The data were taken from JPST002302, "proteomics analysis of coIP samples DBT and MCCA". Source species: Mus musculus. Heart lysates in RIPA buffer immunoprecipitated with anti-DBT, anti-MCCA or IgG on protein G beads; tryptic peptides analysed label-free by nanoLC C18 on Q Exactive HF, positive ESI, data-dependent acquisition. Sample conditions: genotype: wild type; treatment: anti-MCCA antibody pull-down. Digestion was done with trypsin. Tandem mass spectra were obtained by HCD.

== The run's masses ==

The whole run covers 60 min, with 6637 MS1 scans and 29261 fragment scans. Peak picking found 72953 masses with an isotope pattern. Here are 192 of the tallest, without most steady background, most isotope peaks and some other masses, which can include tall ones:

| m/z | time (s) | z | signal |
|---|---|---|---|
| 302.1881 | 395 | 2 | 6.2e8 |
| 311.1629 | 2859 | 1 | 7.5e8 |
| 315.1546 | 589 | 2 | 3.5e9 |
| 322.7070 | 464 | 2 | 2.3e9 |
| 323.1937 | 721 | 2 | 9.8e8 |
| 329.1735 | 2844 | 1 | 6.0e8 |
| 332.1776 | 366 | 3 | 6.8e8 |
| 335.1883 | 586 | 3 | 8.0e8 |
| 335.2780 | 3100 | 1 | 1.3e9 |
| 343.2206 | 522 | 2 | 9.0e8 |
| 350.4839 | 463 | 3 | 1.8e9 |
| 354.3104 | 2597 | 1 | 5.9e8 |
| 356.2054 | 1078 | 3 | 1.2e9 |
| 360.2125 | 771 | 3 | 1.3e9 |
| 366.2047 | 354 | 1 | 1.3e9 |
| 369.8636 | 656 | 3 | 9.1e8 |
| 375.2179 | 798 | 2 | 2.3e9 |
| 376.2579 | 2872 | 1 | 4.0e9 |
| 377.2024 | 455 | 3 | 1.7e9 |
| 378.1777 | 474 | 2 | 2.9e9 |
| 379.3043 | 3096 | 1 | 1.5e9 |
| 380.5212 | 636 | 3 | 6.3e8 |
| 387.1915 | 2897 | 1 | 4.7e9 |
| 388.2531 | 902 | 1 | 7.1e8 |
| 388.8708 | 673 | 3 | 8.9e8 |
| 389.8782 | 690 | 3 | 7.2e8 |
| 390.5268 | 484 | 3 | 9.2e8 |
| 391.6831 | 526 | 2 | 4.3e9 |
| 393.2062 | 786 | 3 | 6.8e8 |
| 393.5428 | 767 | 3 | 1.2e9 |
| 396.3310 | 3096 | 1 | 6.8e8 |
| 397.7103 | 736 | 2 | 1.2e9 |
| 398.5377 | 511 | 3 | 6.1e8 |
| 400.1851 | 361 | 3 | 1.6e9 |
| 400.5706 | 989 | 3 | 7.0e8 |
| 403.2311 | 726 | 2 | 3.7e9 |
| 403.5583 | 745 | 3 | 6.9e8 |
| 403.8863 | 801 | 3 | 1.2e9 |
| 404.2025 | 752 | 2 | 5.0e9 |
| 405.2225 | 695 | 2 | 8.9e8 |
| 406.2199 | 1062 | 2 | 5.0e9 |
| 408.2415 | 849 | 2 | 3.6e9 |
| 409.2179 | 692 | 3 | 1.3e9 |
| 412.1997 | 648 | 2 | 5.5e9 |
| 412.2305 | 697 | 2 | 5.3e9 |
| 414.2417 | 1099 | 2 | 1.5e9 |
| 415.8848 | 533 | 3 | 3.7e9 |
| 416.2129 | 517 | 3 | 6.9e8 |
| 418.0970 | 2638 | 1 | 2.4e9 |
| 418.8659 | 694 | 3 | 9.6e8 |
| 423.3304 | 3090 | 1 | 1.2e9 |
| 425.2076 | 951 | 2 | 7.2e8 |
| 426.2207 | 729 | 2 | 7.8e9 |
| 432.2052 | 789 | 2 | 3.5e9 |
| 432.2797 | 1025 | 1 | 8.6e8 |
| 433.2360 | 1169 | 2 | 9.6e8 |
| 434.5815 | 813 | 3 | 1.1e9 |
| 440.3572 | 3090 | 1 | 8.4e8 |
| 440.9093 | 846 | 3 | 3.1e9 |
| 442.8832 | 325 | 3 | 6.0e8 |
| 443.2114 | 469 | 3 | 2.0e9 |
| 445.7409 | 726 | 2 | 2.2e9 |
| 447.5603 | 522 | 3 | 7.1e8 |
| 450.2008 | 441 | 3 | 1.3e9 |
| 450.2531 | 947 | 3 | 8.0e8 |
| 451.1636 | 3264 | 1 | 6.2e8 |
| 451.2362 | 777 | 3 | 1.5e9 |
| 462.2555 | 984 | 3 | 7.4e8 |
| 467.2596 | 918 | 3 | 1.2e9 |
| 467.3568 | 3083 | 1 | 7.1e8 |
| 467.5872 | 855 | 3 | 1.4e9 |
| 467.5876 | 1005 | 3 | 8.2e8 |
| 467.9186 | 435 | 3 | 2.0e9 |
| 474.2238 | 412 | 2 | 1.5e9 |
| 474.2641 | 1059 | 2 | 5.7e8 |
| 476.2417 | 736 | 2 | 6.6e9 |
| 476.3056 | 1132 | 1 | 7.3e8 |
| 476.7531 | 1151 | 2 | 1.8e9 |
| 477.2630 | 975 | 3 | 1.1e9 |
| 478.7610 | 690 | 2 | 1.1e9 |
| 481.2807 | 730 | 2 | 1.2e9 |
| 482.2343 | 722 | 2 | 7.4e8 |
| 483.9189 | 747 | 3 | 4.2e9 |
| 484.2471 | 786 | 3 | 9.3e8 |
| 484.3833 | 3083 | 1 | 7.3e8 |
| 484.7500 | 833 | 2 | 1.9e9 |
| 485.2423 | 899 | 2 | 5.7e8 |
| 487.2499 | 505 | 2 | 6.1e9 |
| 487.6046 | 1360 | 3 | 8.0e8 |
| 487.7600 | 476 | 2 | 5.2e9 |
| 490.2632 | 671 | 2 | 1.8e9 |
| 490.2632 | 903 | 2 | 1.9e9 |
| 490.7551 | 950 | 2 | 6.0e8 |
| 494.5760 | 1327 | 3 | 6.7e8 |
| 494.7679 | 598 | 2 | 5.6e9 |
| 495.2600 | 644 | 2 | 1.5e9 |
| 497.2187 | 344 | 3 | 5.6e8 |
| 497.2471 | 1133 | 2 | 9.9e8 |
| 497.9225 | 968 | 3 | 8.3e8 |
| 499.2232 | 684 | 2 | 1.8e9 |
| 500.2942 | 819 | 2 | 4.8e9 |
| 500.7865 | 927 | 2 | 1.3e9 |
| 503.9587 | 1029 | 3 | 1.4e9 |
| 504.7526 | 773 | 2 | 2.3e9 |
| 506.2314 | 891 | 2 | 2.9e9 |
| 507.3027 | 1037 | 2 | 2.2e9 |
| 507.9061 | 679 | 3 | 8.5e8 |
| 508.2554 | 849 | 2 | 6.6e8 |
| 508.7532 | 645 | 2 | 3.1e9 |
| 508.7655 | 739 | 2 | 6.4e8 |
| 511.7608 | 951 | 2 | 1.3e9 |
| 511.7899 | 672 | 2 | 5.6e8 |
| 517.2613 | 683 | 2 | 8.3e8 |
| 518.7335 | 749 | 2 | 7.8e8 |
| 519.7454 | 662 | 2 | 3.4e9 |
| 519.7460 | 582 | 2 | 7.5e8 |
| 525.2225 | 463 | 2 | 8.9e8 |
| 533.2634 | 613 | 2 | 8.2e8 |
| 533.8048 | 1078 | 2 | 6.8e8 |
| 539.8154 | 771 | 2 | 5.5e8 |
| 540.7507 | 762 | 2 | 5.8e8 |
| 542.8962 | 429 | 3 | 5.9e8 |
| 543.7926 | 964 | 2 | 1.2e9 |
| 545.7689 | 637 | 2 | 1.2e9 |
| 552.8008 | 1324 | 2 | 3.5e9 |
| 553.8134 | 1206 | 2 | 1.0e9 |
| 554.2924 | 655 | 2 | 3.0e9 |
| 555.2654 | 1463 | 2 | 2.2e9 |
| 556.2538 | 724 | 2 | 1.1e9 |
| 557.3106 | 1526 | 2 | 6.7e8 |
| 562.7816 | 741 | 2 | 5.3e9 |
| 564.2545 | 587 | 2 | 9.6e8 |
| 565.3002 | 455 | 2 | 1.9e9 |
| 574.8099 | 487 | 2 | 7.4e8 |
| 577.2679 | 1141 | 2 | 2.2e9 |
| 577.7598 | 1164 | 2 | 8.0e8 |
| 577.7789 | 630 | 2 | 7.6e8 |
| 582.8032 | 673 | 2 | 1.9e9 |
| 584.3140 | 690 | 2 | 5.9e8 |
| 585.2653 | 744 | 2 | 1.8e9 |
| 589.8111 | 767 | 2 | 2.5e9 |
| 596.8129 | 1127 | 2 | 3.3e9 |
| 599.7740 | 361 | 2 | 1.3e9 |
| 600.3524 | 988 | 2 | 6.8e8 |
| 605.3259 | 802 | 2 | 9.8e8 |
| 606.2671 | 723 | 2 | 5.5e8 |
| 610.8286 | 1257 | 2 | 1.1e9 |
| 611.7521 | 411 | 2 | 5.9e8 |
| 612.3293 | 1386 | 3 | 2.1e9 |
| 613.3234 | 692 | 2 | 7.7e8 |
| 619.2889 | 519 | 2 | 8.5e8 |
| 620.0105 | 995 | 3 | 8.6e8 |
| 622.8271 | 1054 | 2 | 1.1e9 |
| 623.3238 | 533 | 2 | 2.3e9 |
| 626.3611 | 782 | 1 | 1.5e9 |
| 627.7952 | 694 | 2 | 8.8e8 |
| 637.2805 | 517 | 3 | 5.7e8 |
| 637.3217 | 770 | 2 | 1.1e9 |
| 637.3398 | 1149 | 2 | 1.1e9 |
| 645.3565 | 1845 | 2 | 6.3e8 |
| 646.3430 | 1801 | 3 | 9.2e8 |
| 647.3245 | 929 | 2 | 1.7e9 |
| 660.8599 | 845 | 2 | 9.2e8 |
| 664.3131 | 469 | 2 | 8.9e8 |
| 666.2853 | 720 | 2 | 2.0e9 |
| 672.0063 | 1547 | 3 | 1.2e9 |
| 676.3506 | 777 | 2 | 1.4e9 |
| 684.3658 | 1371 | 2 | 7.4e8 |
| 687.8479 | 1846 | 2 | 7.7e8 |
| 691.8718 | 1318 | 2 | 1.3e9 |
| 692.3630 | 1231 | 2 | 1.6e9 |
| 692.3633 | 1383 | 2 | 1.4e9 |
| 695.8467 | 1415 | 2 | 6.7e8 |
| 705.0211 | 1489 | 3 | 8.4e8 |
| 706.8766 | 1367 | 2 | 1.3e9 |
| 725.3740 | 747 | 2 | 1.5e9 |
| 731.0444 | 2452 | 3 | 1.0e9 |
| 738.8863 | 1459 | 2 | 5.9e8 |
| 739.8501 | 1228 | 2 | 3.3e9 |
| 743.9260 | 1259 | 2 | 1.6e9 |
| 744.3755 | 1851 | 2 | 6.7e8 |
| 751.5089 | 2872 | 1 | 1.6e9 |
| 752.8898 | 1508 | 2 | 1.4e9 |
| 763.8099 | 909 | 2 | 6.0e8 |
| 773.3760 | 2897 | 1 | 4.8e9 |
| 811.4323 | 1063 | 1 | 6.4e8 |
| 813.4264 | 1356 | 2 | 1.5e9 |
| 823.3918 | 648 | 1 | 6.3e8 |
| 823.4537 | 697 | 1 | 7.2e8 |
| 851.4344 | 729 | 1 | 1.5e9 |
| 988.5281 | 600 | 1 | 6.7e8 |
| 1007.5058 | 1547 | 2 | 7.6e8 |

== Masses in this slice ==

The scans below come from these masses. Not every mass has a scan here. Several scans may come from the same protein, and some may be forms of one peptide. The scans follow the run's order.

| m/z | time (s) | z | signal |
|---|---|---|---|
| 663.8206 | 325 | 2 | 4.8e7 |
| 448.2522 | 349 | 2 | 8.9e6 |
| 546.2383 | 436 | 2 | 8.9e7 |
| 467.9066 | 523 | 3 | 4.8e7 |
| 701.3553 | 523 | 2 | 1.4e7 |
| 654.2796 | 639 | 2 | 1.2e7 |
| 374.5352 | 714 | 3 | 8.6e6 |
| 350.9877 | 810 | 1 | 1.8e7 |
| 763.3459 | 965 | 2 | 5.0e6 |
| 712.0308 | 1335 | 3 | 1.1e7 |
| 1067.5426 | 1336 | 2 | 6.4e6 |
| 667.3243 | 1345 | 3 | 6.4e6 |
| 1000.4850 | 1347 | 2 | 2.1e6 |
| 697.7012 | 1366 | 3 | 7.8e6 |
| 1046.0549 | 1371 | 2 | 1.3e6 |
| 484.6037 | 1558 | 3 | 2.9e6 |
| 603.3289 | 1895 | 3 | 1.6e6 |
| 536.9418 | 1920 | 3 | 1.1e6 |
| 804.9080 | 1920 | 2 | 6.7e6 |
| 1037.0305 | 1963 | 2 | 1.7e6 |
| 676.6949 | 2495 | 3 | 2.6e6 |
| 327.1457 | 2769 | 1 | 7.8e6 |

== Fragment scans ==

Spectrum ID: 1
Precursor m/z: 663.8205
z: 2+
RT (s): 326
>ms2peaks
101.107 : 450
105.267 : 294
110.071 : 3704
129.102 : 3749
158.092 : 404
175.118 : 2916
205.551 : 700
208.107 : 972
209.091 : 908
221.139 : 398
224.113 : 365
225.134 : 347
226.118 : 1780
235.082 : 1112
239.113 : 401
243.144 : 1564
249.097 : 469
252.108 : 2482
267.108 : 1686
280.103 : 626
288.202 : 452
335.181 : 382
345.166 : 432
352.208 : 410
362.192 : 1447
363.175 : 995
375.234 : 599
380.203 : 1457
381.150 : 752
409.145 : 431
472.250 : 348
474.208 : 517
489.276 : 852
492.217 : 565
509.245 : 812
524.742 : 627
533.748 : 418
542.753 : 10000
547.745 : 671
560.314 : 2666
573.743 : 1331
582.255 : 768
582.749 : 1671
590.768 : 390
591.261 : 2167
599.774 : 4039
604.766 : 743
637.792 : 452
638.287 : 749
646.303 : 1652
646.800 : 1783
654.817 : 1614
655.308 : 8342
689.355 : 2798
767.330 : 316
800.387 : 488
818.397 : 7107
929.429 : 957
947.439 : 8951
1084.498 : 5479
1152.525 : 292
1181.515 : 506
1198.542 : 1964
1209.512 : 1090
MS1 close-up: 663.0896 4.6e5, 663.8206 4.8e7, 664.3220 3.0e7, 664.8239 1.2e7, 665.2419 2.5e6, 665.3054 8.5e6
Fragment ions:
a1	101.107
imm H	110.071
y1-NH3	158.092
y1	175.118
internal NH-CO	224.113
b2-H2O	225.134
b2-NH3	226.118
internal HE-CO	239.113
b2	243.144
internal HE-H2O	249.097
internal NH	252.108
internal HE	267.108
y2	288.202
a3	352.208
b3-H2O	362.192
b3-NH3	363.175
y3	375.234
b3	380.203
internal NHE	381.150
y4-NH3	472.250
y4	489.276
b4-NH3	492.217
b4	509.245
y9-H2O++	533.748
y9++	542.753
y5	560.314
y10-H2O++	590.768
y10-NH3++	591.261
y10++	599.774
b5	638.287
prec-H2O++	654.817
prec-NH3++	655.308
y6	689.355
b6	767.330
y7-H2O	800.387
y7	818.397
y8-H2O	929.429
y8	947.439
y9	1084.498
b10	1152.525
y10-NH3	1181.515
y10	1198.542
Proposed sequence: KNHEEEANSLR
Probability correct: 0.75

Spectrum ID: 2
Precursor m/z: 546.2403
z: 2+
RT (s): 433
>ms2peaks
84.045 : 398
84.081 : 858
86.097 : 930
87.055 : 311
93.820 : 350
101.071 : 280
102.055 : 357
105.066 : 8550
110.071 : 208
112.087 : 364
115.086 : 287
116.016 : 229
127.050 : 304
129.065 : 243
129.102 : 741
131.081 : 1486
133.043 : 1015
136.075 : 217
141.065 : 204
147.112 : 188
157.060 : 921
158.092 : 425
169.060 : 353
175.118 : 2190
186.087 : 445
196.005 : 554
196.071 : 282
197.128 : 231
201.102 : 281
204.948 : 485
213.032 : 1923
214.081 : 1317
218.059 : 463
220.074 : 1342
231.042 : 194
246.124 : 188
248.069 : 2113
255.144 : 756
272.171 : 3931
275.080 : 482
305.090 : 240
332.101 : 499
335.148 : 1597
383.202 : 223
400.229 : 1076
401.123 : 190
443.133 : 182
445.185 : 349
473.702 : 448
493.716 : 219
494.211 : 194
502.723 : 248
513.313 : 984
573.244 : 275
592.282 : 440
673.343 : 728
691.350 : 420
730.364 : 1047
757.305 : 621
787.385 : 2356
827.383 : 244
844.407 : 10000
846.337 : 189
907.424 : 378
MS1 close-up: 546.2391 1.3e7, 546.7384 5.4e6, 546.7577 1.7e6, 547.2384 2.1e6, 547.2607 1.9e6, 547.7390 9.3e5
Fragment ions:
imm Q-NH3	84.045
imm L/I	86.097
imm Q	101.071
imm R-NH3	112.087
imm C(cam)	133.043
y1-NH3	158.092
y1	175.118
internal C[Carbamidomethyl]G	218.059
a2	220.074
b2	248.069
y2-NH3	255.144
y2	272.171
internal C[Carbamidomethyl]GG	275.080
b3	305.090
internal C[Carbamidomethyl]GGG	332.101
y3-NH3	383.202
y3	400.229
b5-H2O	401.123
y9-NH3++	494.211
y9++	502.723
y4	513.313
y5	673.343
y6	730.364
y7	787.385
y8-NH3	827.383
y8	844.407
Proposed sequence: SC[Carbamidomethyl]GGGC[Carbamidomethyl]LQPR
Probability correct: 0.99

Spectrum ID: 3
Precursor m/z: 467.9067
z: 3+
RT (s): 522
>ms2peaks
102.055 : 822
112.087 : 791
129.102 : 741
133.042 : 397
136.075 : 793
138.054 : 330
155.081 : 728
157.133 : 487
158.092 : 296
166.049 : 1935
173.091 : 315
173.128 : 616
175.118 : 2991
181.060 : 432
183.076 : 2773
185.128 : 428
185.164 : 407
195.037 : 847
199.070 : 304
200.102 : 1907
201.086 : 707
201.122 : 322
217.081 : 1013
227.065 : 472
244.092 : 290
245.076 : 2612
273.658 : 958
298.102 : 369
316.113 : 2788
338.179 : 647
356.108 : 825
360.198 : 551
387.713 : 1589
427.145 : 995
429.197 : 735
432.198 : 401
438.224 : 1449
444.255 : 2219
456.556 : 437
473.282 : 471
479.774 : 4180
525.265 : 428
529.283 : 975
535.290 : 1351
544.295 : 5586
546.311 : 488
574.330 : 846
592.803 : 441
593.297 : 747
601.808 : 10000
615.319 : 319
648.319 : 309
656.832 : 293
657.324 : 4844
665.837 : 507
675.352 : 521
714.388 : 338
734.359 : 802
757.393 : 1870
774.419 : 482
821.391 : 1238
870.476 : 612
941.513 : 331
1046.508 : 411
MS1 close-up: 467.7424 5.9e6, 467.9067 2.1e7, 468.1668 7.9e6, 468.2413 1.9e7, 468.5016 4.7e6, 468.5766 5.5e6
Fragment ions:
imm E	102.055
imm R-NH3	112.087
internal AL-CO	157.133
y1-NH3	158.092
internal EA-CO	173.091
y1	175.118
b2-NH3	183.076
internal AL	185.128
b2	200.102
internal EA	201.086
internal DE-CO	217.081
internal DE-H2O	227.065
internal QD	244.092
internal DE	245.076
y4++	273.658
b3-NH3	298.102
internal DEA	316.113
y5++	338.179
y6++	387.713
b4-NH3	427.145
internal DEAL	429.197
y7++	444.255
y8++	479.774
y4-NH3	529.283
y9-H2O++	535.290
y9++	544.295
y4	546.311
y10-H2O++	592.803
y10-NH3++	593.297
y10++	601.808
y11-H2O++	656.832
y11-NH3++	657.324
y11++	665.837
y5	675.352
y6-NH3	757.393
y6	774.419
y7-NH3	870.476
y8-NH3	941.513
Proposed sequence: AQDEALVETNRR
Probability correct: 0.75

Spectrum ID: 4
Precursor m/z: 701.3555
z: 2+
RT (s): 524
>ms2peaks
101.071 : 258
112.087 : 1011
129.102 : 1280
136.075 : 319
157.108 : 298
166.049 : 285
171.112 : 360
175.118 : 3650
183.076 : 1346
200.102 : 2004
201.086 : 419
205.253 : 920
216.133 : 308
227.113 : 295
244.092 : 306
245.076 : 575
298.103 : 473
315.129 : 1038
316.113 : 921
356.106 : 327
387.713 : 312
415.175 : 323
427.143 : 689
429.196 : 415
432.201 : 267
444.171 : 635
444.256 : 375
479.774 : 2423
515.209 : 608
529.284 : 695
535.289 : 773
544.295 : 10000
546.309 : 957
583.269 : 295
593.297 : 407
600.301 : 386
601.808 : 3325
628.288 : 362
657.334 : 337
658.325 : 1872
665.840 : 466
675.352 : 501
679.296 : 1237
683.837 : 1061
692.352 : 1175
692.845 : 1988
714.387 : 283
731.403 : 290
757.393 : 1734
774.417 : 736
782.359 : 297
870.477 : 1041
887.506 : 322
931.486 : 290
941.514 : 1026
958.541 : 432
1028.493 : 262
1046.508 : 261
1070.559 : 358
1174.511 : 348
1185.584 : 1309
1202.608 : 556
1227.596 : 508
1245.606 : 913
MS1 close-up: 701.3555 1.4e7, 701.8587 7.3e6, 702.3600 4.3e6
Fragment ions:
imm Q	101.071
imm R-NH3	112.087
y1-H2O	157.108
y1	175.118
b2-NH3	183.076
b2	200.102
internal EA	201.086
internal QD	244.092
internal DE	245.076
b3-NH3	298.103
b3	315.129
internal DEA	316.113
y6++	387.713
b4-NH3	427.143
internal DEAL	429.196
b4	444.171
y7++	444.256
y8++	479.774
b5	515.209
y4-NH3	529.284
y9-H2O++	535.289
y9++	544.295
y4	546.309
y10-NH3++	593.297
a6	600.301
y10++	601.808
b6	628.288
y5-NH3	658.325
y11++	665.840
y5	675.352
prec-H2O++	692.352
prec-NH3++	692.845
y6-NH3	757.393
y6	774.417
y7-NH3	870.477
y7	887.506
y8-NH3	941.514
y8	958.541
y9-NH3	1070.559
y10-NH3	1185.584
y10	1202.608
b11	1227.596
Proposed sequence: AQDEALVETNRR
Probability correct: 0.75

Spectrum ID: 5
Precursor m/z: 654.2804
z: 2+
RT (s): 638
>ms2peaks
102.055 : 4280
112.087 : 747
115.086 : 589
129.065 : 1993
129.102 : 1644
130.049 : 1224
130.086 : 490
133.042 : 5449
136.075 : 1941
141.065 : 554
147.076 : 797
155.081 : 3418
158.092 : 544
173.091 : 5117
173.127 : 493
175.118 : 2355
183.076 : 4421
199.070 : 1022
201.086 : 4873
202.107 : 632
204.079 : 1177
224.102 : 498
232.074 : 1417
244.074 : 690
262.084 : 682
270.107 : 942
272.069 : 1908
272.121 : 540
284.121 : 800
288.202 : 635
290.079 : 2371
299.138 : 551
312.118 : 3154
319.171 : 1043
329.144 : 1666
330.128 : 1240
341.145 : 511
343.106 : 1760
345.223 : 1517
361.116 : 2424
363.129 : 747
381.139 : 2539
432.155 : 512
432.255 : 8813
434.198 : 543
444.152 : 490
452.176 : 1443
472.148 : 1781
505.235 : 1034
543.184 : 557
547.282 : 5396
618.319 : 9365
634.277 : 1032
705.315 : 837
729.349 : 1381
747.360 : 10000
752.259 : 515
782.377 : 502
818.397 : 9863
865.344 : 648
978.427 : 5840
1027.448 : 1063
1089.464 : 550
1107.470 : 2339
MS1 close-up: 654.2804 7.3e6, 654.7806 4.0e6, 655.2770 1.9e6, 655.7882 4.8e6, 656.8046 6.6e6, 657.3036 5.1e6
Fragment ions:
a1	102.055
imm R-NH3	112.087
imm C(cam)	133.042
a2	173.091
b2-H2O	183.076
b2	201.086
internal C[Carbamidomethyl]A-CO	204.079
internal C[Carbamidomethyl]A	232.074
internal EC[Carbamidomethyl]-CO	262.084
internal EC[Carbamidomethyl]-H2O	272.069
internal AEA	272.121
y2	288.202
internal EC[Carbamidomethyl]	290.079
b3-H2O	312.118
b3	330.128
internal AEC[Carbamidomethyl]-H2O	343.106
y3	345.223
internal AEC[Carbamidomethyl]	361.116
internal AEC[Carbamidomethyl]A	432.155
y4	432.255
b4-H2O	472.148
b5-H2O	543.184
y5	547.282
y6	618.319
y7-H2O	729.349
y7	747.360
y8	818.397
y9	978.427
y10-H2O	1089.464
y10	1107.470
Proposed sequence: EAEC[Carbamidomethyl]AEADSGRL
Probability correct: 0.99

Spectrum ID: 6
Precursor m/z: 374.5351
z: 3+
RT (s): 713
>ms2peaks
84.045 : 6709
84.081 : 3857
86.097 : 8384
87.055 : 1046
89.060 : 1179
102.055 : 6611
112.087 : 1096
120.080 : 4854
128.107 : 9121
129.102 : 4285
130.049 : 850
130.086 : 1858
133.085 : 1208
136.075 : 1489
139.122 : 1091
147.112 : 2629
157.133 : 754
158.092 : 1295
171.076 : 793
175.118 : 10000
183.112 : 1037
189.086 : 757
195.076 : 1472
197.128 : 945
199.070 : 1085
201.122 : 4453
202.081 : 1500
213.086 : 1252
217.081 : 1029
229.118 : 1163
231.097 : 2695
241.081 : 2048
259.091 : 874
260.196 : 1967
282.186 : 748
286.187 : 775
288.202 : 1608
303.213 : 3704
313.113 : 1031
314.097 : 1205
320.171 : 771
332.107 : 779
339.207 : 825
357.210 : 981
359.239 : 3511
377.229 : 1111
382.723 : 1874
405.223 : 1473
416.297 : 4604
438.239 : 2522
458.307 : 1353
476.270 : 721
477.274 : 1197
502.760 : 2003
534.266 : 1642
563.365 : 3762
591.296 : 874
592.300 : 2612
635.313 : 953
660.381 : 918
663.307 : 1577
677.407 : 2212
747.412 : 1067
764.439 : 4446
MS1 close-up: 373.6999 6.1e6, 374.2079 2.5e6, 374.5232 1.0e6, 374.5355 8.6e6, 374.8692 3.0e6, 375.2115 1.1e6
Fragment ions:
imm E-H2O	84.045
imm K-NH3	84.081
imm L/I	86.097
imm N	87.055
imm E	102.055
imm R-NH3	112.087
imm F	120.080
y1-NH3	158.092
y1	175.118
internal ES-CO	189.086
internal ES-H2O	199.070
a2	201.122
internal SN	202.081
internal ES	217.081
b2	229.118
internal EE-CO	231.097
internal EE-H2O	241.081
internal EE	259.091
y4++	282.186
y2-NH3	286.187
y2	303.213
y5++	339.207
y6++	382.723
y3	416.297
y7-H2O++	438.239
y8-H2O++	502.760
y4	563.365
y5-NH3	660.381
y5	677.407
y6-NH3	747.412
y6	764.439
Proposed sequence: VEESNFLKR
Probability correct: 0.99

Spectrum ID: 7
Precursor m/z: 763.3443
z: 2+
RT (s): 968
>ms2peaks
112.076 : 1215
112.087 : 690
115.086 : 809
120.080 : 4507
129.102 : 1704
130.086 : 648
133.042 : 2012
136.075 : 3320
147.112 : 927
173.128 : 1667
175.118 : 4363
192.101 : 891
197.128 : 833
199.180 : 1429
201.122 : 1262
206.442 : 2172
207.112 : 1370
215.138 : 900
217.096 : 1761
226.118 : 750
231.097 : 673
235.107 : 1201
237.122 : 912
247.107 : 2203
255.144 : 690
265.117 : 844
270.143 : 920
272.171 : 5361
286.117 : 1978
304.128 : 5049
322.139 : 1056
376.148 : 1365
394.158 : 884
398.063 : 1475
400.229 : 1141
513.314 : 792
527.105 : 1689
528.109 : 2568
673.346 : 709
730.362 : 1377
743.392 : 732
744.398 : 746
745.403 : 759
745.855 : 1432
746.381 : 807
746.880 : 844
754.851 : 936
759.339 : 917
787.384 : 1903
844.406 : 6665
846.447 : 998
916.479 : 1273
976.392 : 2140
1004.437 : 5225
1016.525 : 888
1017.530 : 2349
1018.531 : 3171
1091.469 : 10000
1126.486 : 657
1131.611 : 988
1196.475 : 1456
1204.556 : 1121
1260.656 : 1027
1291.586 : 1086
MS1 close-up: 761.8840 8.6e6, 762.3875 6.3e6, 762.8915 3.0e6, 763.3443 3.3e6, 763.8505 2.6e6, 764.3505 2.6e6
Against scan 2, this peptide measures about 434.21 Da heavier. Recurring here: that scan's y1, y2, y3, y4, y5, y6, y7 and y8.
Fragment ions:
imm R-NH3	112.087
imm F	120.080
imm C(cam)	133.042
internal SL-CO	173.128
y1	175.118
internal SL	201.122
a2	207.112
b2-H2O	217.096
internal QP	226.118
b2	235.107
y2-NH3	255.144
y2	272.171
b3-H2O	304.128
b3	322.139
y3	400.229
y4	513.314
y5	673.346
y6	730.362
y7	787.384
y8	844.406
y9	1004.437
y10	1091.469
y11	1204.556
y12	1291.586
Proposed sequence: FSSLSC[Carbamidomethyl]GGGC[Carbamidomethyl]LQPR
Probability correct: 0.99

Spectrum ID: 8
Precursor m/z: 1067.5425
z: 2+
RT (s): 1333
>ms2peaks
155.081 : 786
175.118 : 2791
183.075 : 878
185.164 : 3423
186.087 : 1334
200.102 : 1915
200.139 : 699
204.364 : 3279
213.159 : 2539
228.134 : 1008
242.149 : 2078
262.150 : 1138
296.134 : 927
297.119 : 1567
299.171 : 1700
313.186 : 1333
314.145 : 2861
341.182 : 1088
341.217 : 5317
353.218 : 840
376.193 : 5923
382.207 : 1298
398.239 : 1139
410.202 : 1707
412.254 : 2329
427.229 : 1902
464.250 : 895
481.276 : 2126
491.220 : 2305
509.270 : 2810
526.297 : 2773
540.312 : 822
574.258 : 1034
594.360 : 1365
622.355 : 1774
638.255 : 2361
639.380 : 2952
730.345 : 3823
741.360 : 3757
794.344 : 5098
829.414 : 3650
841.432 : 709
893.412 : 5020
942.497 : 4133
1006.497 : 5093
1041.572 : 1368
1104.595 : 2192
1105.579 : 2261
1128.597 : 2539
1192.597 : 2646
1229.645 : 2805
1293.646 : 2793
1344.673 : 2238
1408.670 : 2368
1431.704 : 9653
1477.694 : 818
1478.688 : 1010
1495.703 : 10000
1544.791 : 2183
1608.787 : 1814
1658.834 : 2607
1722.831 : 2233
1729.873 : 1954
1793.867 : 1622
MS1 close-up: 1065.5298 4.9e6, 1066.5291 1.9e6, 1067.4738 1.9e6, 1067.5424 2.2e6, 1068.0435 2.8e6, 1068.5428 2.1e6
Fragment ions:
y1	175.118
a2	185.164
internal AN	186.087
internal QA	200.102
internal NI-CO	200.139
b2	213.159
internal NI	228.134
internal LQ	242.149
y2	262.150
internal ANI	299.171
internal LQA	313.186
internal QAN	314.145
b3	341.217
y3	376.193
b4	412.254
internal LQAN	427.229
y4	491.220
b5-NH3	509.270
b5	526.297
y5-CH4SO	574.258
b6-NH3	622.355
y5	638.255
b6	639.380
y6-CH4SO	730.345
y6	794.344
y7-CH4SO	829.414
b8	841.432
y7	893.412
y8-CH4SO	942.497
y8	1006.497
y9-CH4SO	1041.572
b11	1128.597
y10	1192.597
y11-CH4SO	1229.645
y11	1293.646
y12-CH4SO	1344.673
y12	1408.670
y13-CH4SO	1431.704
y13-H2O	1477.694
y13-NH3	1478.688
y13	1495.703
y14-CH4SO	1544.791
y14	1608.787
y15-CH4SO	1658.834
y15	1722.831
y16-CH4SO	1729.873
y16	1793.867
Proposed sequence: VLQANISDTSVIVK[Formyl]M[Oxidation]DNSR
Probability correct: 0.90

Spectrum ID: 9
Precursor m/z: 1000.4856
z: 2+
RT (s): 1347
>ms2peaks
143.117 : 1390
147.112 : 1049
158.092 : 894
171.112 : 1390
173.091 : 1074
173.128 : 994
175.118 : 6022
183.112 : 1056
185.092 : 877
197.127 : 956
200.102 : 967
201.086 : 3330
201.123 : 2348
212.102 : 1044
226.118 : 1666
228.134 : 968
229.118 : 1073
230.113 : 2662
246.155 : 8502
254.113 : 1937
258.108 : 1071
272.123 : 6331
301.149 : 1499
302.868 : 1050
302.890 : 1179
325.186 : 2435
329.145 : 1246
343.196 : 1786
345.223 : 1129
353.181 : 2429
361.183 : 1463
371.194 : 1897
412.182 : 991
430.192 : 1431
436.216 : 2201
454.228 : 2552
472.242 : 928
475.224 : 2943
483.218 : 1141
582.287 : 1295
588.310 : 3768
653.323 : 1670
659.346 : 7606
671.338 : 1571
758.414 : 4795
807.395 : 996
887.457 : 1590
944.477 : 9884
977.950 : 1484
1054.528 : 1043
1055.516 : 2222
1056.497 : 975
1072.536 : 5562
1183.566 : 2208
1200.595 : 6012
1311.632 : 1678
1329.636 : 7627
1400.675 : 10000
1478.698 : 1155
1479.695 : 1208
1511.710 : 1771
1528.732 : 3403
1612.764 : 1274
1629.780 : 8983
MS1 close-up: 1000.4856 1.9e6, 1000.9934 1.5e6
Fragment ions:
internal AV-CO	143.117
y1-NH3	158.092
internal AV	171.112
a2	173.091
internal VT-CO	173.128
y1	175.118
internal VT-H2O	183.112
internal QA	200.102
b2	201.086
internal VT	201.123
internal TQ-H2O	212.102
internal LN	228.134
internal EV	229.118
internal TQ	230.113
y2	246.155
b3-H2O	254.113
internal EQ	258.108
b3	272.123
internal TQA	301.149
internal QAE	329.145
a4	343.196
b4-H2O	353.181
y3	361.183
b4	371.194
internal TQAE	430.192
b5-H2O	454.228
b5	472.242
y4	475.224
b6-H2O	582.287
y5	588.310
b7-H2O	653.323
y6	659.346
b7	671.338
y7	758.414
y8	887.457
y9	944.477
y10-H2O	1054.528
y10-NH3	1055.516
b10	1056.497
y10	1072.536
y11-NH3	1183.566
y11	1200.595
y12-H2O	1311.632
y12	1329.636
y13	1400.675
y14-NH3	1511.710
y14	1528.732
y15-NH3	1612.764
y15	1629.780
Proposed sequence: EAAVTQAEQQGEVALNDAR
Probability correct: 0.99

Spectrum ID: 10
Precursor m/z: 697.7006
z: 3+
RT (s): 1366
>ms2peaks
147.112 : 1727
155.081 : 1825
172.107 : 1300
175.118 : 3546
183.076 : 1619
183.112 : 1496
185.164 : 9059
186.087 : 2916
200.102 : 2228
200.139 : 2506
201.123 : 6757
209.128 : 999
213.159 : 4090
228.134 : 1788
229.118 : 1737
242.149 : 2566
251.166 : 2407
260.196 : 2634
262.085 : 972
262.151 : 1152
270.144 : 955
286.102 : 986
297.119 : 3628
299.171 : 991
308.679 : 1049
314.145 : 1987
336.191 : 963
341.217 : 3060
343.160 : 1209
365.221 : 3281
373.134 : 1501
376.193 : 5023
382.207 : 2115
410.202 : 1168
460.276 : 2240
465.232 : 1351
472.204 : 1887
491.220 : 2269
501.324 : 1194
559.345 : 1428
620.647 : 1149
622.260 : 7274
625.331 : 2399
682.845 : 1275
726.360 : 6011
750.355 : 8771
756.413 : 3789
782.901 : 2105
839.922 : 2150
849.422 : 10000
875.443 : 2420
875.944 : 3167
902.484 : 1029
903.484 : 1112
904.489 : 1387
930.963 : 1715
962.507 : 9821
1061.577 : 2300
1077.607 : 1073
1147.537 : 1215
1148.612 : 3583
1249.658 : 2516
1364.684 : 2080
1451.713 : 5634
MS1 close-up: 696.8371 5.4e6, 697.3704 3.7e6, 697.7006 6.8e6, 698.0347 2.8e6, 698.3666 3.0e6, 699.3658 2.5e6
Fragment ions:
internal QA-CO	172.107
y1	175.118
internal IS-H2O	183.112
a2	185.164
internal AN	186.087
internal QA	200.102
internal NI-CO	200.139
internal IS	201.123
b2	213.159
internal NI	228.134
internal LQ	242.149
y2	262.151
internal ANI	299.171
internal QAN	314.145
b3	341.217
y3	376.193
y4	491.220
y5	622.260
y11++	625.331
y12++	682.845
y13++	726.360
y6	750.355
y14++	782.901
y15++	839.922
y7	849.422
y16++	875.443
y16++ iso1	875.944
y17-NH3++	930.963
y8	962.507
y9	1061.577
y10	1148.612
y11	1249.658
y12	1364.684
y13	1451.713
Proposed sequence: VLQANISDTSVIVKMDNSR picked at isotope +1
Probability correct: 0.99

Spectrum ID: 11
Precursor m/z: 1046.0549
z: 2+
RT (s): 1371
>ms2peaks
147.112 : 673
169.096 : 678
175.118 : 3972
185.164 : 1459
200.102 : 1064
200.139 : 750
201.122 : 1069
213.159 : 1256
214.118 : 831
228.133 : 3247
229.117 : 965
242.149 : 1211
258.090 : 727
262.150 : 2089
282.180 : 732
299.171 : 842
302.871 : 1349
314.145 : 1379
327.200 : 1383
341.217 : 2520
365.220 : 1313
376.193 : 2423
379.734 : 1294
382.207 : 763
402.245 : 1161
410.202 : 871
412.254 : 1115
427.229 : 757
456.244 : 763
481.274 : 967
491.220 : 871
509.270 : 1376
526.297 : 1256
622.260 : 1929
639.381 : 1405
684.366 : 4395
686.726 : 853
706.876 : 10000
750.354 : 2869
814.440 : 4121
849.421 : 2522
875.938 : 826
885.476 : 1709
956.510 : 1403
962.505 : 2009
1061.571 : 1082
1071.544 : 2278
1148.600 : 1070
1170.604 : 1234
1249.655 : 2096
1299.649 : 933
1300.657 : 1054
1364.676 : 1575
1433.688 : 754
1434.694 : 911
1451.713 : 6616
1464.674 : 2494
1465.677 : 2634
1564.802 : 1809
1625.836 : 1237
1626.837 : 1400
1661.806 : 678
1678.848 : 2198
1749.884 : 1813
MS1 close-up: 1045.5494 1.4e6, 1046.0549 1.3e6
Fragment ions:
y1	175.118
a2	185.164
internal QA	200.102
internal NI-CO	200.139
internal IS	201.122
b2	213.159
internal NI	228.133
internal LQ	242.149
y2	262.150
internal ANI	299.171
internal QAN	314.145
b3	341.217
y3	376.193
b4	412.254
internal LQAN	427.229
y4	491.220
b5-NH3	509.270
b5	526.297
y5	622.260
b6	639.381
y6	750.354
y7	849.421
y8	962.505
y9	1061.571
y10	1148.600
y11	1249.655
y12	1364.676
y13-NH3	1434.694
y13	1451.713
y14	1564.802
y15-NH3	1661.806
y15	1678.848
y16	1749.884
Proposed sequence: VLQANISDTSVIVKMDNSR picked at isotope +1
Probability correct: 0.99

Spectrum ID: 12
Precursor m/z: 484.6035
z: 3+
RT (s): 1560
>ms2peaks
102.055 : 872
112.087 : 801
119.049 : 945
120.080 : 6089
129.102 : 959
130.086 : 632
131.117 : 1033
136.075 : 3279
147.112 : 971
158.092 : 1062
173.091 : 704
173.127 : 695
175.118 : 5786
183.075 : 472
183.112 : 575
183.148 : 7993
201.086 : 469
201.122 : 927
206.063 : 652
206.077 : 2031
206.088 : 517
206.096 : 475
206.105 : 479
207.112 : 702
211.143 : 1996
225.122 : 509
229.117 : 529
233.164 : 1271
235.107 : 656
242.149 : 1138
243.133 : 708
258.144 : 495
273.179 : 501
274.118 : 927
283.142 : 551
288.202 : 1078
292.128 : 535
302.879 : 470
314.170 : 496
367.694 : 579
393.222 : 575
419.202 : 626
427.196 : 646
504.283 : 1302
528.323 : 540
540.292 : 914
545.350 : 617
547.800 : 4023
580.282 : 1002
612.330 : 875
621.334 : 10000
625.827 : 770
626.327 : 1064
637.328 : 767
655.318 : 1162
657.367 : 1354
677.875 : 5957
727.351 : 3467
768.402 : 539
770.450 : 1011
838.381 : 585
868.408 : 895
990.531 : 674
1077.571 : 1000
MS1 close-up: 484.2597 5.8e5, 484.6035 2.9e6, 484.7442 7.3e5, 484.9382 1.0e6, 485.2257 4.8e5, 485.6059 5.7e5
Fragment ions:
imm E	102.055
imm R-NH3	112.087
imm F	120.080
imm Y	136.075
y1-NH3	158.092
y1	175.118
a2	183.148
internal FS-CO	207.112
b2	211.143
internal IE-H2O	225.122
internal FS	235.107
internal IE	243.133
y4++	273.179
internal FSG-H2O	274.118
internal FSG	292.128
y8++	504.283
y4-NH3	528.323
y4	545.350
y9++	547.800
y10-H2O++	612.330
y10++	621.334
y5-NH3	657.367
y11++	677.875
y6-NH3	770.450
y8-NH3	990.531
y9-NH3	1077.571
Proposed sequence: PLFSGYIETLRR
Probability correct: 0.99

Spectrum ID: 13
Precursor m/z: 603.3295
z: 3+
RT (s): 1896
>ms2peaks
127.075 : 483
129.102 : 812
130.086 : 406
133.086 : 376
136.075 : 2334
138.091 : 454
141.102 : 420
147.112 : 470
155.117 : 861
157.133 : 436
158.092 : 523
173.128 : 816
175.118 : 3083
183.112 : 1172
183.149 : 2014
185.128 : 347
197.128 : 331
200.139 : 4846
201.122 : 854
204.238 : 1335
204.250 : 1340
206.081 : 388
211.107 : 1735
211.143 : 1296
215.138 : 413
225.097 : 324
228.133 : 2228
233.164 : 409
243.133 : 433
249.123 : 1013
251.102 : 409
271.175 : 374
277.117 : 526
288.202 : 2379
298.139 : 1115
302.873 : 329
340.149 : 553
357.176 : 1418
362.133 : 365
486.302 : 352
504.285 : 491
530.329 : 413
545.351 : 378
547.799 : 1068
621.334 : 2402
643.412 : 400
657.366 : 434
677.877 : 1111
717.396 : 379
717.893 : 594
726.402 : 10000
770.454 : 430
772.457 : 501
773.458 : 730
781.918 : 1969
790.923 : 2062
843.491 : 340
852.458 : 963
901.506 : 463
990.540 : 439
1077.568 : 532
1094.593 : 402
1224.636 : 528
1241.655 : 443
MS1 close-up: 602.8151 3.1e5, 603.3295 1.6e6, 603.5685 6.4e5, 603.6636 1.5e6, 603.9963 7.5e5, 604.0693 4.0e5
Against scan 12, this peptide measures about 356.18 Da heavier. The peaks in common include scan 12's y1, y4, y8++, y9++, y10++ and y11++.
Fragment ions:
imm Y	136.075
y1-NH3	158.092
y1	175.118
internal PL-CO	183.149
internal TL-H2O	197.128
a2	200.139
b2-NH3	211.107
internal PL	211.143
internal TL	215.138
b2	228.133
internal LE	243.133
b3-NH3	340.149
b3	357.176
y8++	504.285
y4	545.351
y9++	547.799
y10++	621.334
y5-NH3	657.366
y11++	677.877
y12-H2O++	717.396
y12-NH3++	717.893
y12++	726.402
y6-NH3	770.454
y13-H2O++	781.918
y13++	790.923
y8-NH3	990.540
y9-NH3	1077.568
y9	1094.593
y10-NH3	1224.636
y10	1241.655
Proposed sequence: NLEPLFSGYIETLRR
Probability correct: 0.99

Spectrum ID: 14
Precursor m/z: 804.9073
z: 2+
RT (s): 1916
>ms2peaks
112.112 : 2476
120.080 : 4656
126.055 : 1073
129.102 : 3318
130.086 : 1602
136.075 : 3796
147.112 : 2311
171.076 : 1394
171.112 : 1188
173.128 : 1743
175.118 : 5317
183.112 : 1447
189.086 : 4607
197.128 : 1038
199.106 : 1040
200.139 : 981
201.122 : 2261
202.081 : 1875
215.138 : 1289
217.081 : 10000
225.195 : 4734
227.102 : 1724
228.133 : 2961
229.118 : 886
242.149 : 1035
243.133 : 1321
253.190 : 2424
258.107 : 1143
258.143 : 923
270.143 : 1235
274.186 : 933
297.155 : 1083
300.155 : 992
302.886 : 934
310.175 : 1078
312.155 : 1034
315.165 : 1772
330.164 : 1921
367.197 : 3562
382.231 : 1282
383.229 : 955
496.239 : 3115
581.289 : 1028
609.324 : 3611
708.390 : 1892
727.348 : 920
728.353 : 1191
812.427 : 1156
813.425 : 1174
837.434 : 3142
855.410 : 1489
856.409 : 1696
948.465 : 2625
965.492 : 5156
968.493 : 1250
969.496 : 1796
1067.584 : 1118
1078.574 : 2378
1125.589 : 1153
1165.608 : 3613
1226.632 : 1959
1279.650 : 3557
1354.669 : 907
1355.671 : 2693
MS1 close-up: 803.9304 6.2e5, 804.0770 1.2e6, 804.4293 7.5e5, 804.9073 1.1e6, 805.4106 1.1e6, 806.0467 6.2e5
Fragment ions:
y1-H2O	129.102
y1-NH3	130.086
imm Y	136.075
y1	147.112
internal SL-CO	173.128
internal SL-H2O	183.112
a2	189.086
internal LN-CO	200.139
internal SL	201.122
internal NS	202.081
internal EL-CO	215.138
b2	217.081
internal LN	228.133
internal EV	229.118
internal LQ	242.149
internal EL	243.133
internal QE	258.107
internal LNS-H2O	297.155
internal LEG	300.155
y2	310.175
b3-H2O	312.155
internal LNS	315.165
b3	330.164
y3	367.197
y4	496.239
y5	609.324
y6	708.390
y7	837.434
y8-NH3	948.465
y8	965.492
y9	1078.574
y10	1165.608
y11	1279.650
Proposed sequence: SELNSLQEVLEGYK
Probability correct: 0.99

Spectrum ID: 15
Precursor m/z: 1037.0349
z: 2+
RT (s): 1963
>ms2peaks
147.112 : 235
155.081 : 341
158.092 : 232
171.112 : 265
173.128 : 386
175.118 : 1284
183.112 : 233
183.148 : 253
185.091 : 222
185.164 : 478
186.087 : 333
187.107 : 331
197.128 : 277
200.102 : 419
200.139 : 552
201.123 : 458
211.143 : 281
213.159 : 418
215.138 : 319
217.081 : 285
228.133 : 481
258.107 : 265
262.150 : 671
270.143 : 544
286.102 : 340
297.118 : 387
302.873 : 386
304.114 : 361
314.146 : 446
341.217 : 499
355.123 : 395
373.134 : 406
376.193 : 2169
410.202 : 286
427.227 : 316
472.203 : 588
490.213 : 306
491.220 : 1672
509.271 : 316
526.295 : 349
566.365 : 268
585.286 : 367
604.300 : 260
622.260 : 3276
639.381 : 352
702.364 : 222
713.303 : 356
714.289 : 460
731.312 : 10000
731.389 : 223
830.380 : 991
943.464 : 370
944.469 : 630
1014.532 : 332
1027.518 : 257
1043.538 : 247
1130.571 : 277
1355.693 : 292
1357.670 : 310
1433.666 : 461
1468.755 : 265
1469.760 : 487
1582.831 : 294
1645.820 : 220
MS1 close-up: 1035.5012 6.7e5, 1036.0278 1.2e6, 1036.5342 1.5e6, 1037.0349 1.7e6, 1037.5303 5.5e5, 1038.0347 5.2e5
Fragment ions: nothing assigned
Proposed sequence: no confident match

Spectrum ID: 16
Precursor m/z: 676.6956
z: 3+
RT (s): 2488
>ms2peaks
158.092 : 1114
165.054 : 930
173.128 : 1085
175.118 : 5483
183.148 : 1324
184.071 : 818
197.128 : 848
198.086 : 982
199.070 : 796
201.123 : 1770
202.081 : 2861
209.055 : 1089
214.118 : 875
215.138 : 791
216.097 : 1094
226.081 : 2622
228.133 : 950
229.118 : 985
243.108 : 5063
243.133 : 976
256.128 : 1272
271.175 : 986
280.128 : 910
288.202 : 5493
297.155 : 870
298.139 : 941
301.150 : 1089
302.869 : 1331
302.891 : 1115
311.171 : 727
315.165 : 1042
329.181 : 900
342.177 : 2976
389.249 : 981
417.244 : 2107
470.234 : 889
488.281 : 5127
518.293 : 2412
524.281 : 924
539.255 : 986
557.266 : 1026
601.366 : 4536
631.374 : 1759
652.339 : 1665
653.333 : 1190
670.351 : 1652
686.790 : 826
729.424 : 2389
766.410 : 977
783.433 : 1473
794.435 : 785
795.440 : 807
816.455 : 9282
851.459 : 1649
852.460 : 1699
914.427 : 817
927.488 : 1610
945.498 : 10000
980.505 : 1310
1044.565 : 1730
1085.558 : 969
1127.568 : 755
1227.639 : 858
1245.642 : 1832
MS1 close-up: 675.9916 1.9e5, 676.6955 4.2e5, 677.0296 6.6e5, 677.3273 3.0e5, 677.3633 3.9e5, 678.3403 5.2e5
Fragment ions:
y1-NH3	158.092
internal SL-CO	173.128
y1	175.118
internal SN-H2O	184.071
internal QS-H2O	198.086
internal SL	201.123
internal SN	202.081
internal NV	214.118
internal EI-CO	215.138
internal QS	216.097
b2-NH3	226.081
internal QV	228.133
internal VE	229.118
b2	243.108
internal EI	243.133
y2-NH3	271.175
y2	288.202
internal VQS-H2O	297.155
internal SNV	301.150
internal QSL-H2O	311.171
internal VQS	315.165
internal QSL	329.181
b3	342.177
y3	417.244
b4	470.234
y4	488.281
b5-H2O	539.255
b5	557.266
y5	601.366
b6-H2O	652.339
b6	670.351
y6	729.424
b7-NH3	766.410
b7	783.433
y7	816.455
b8-H2O	852.460
y8-H2O	927.488
y8	945.498
y9	1044.565
y11-H2O	1227.639
y11	1245.642
Proposed sequence: NQVQSLISNVESQLAEIR
Probability correct: 0.99

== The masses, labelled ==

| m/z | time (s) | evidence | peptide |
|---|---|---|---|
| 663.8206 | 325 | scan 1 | KNHEEEANSLR (uncertain) |
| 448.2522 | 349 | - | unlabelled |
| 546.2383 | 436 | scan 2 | SC[Carbamidomethyl]GGGC[Carbamidomethyl]LQPR |
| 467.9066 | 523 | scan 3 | AQDEALVETNRR (uncertain) |
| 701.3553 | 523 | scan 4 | AQDEALVETNRR (uncertain) |
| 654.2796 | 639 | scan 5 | EAEC[Carbamidomethyl]AEADSGRL |
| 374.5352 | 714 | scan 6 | VEESNFLKR |
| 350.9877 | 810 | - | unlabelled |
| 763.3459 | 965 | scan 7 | FSSLSC[Carbamidomethyl]GGGC[Carbamidomethyl]LQPR |
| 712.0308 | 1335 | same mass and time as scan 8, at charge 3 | VLQANISDTSVIVK[Formyl]M[Oxidation]DNSR |
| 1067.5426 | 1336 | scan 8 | VLQANISDTSVIVK[Formyl]M[Oxidation]DNSR |
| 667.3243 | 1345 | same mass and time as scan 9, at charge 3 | EAAVTQAEQQGEVALNDAR |
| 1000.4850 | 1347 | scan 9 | EAAVTQAEQQGEVALNDAR |
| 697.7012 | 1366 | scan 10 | VLQANISDTSVIVKMDNSR picked at isotope +1 |
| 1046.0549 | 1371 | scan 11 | VLQANISDTSVIVKMDNSR picked at isotope +1 |
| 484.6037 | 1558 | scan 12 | PLFSGYIETLRR |
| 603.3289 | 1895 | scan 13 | NLEPLFSGYIETLRR |
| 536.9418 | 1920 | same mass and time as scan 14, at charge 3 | SELNSLQEVLEGYK |
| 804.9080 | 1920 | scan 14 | SELNSLQEVLEGYK |
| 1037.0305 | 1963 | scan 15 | unlabelled |
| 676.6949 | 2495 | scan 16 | NQVQSLISNVESQLAEIR |
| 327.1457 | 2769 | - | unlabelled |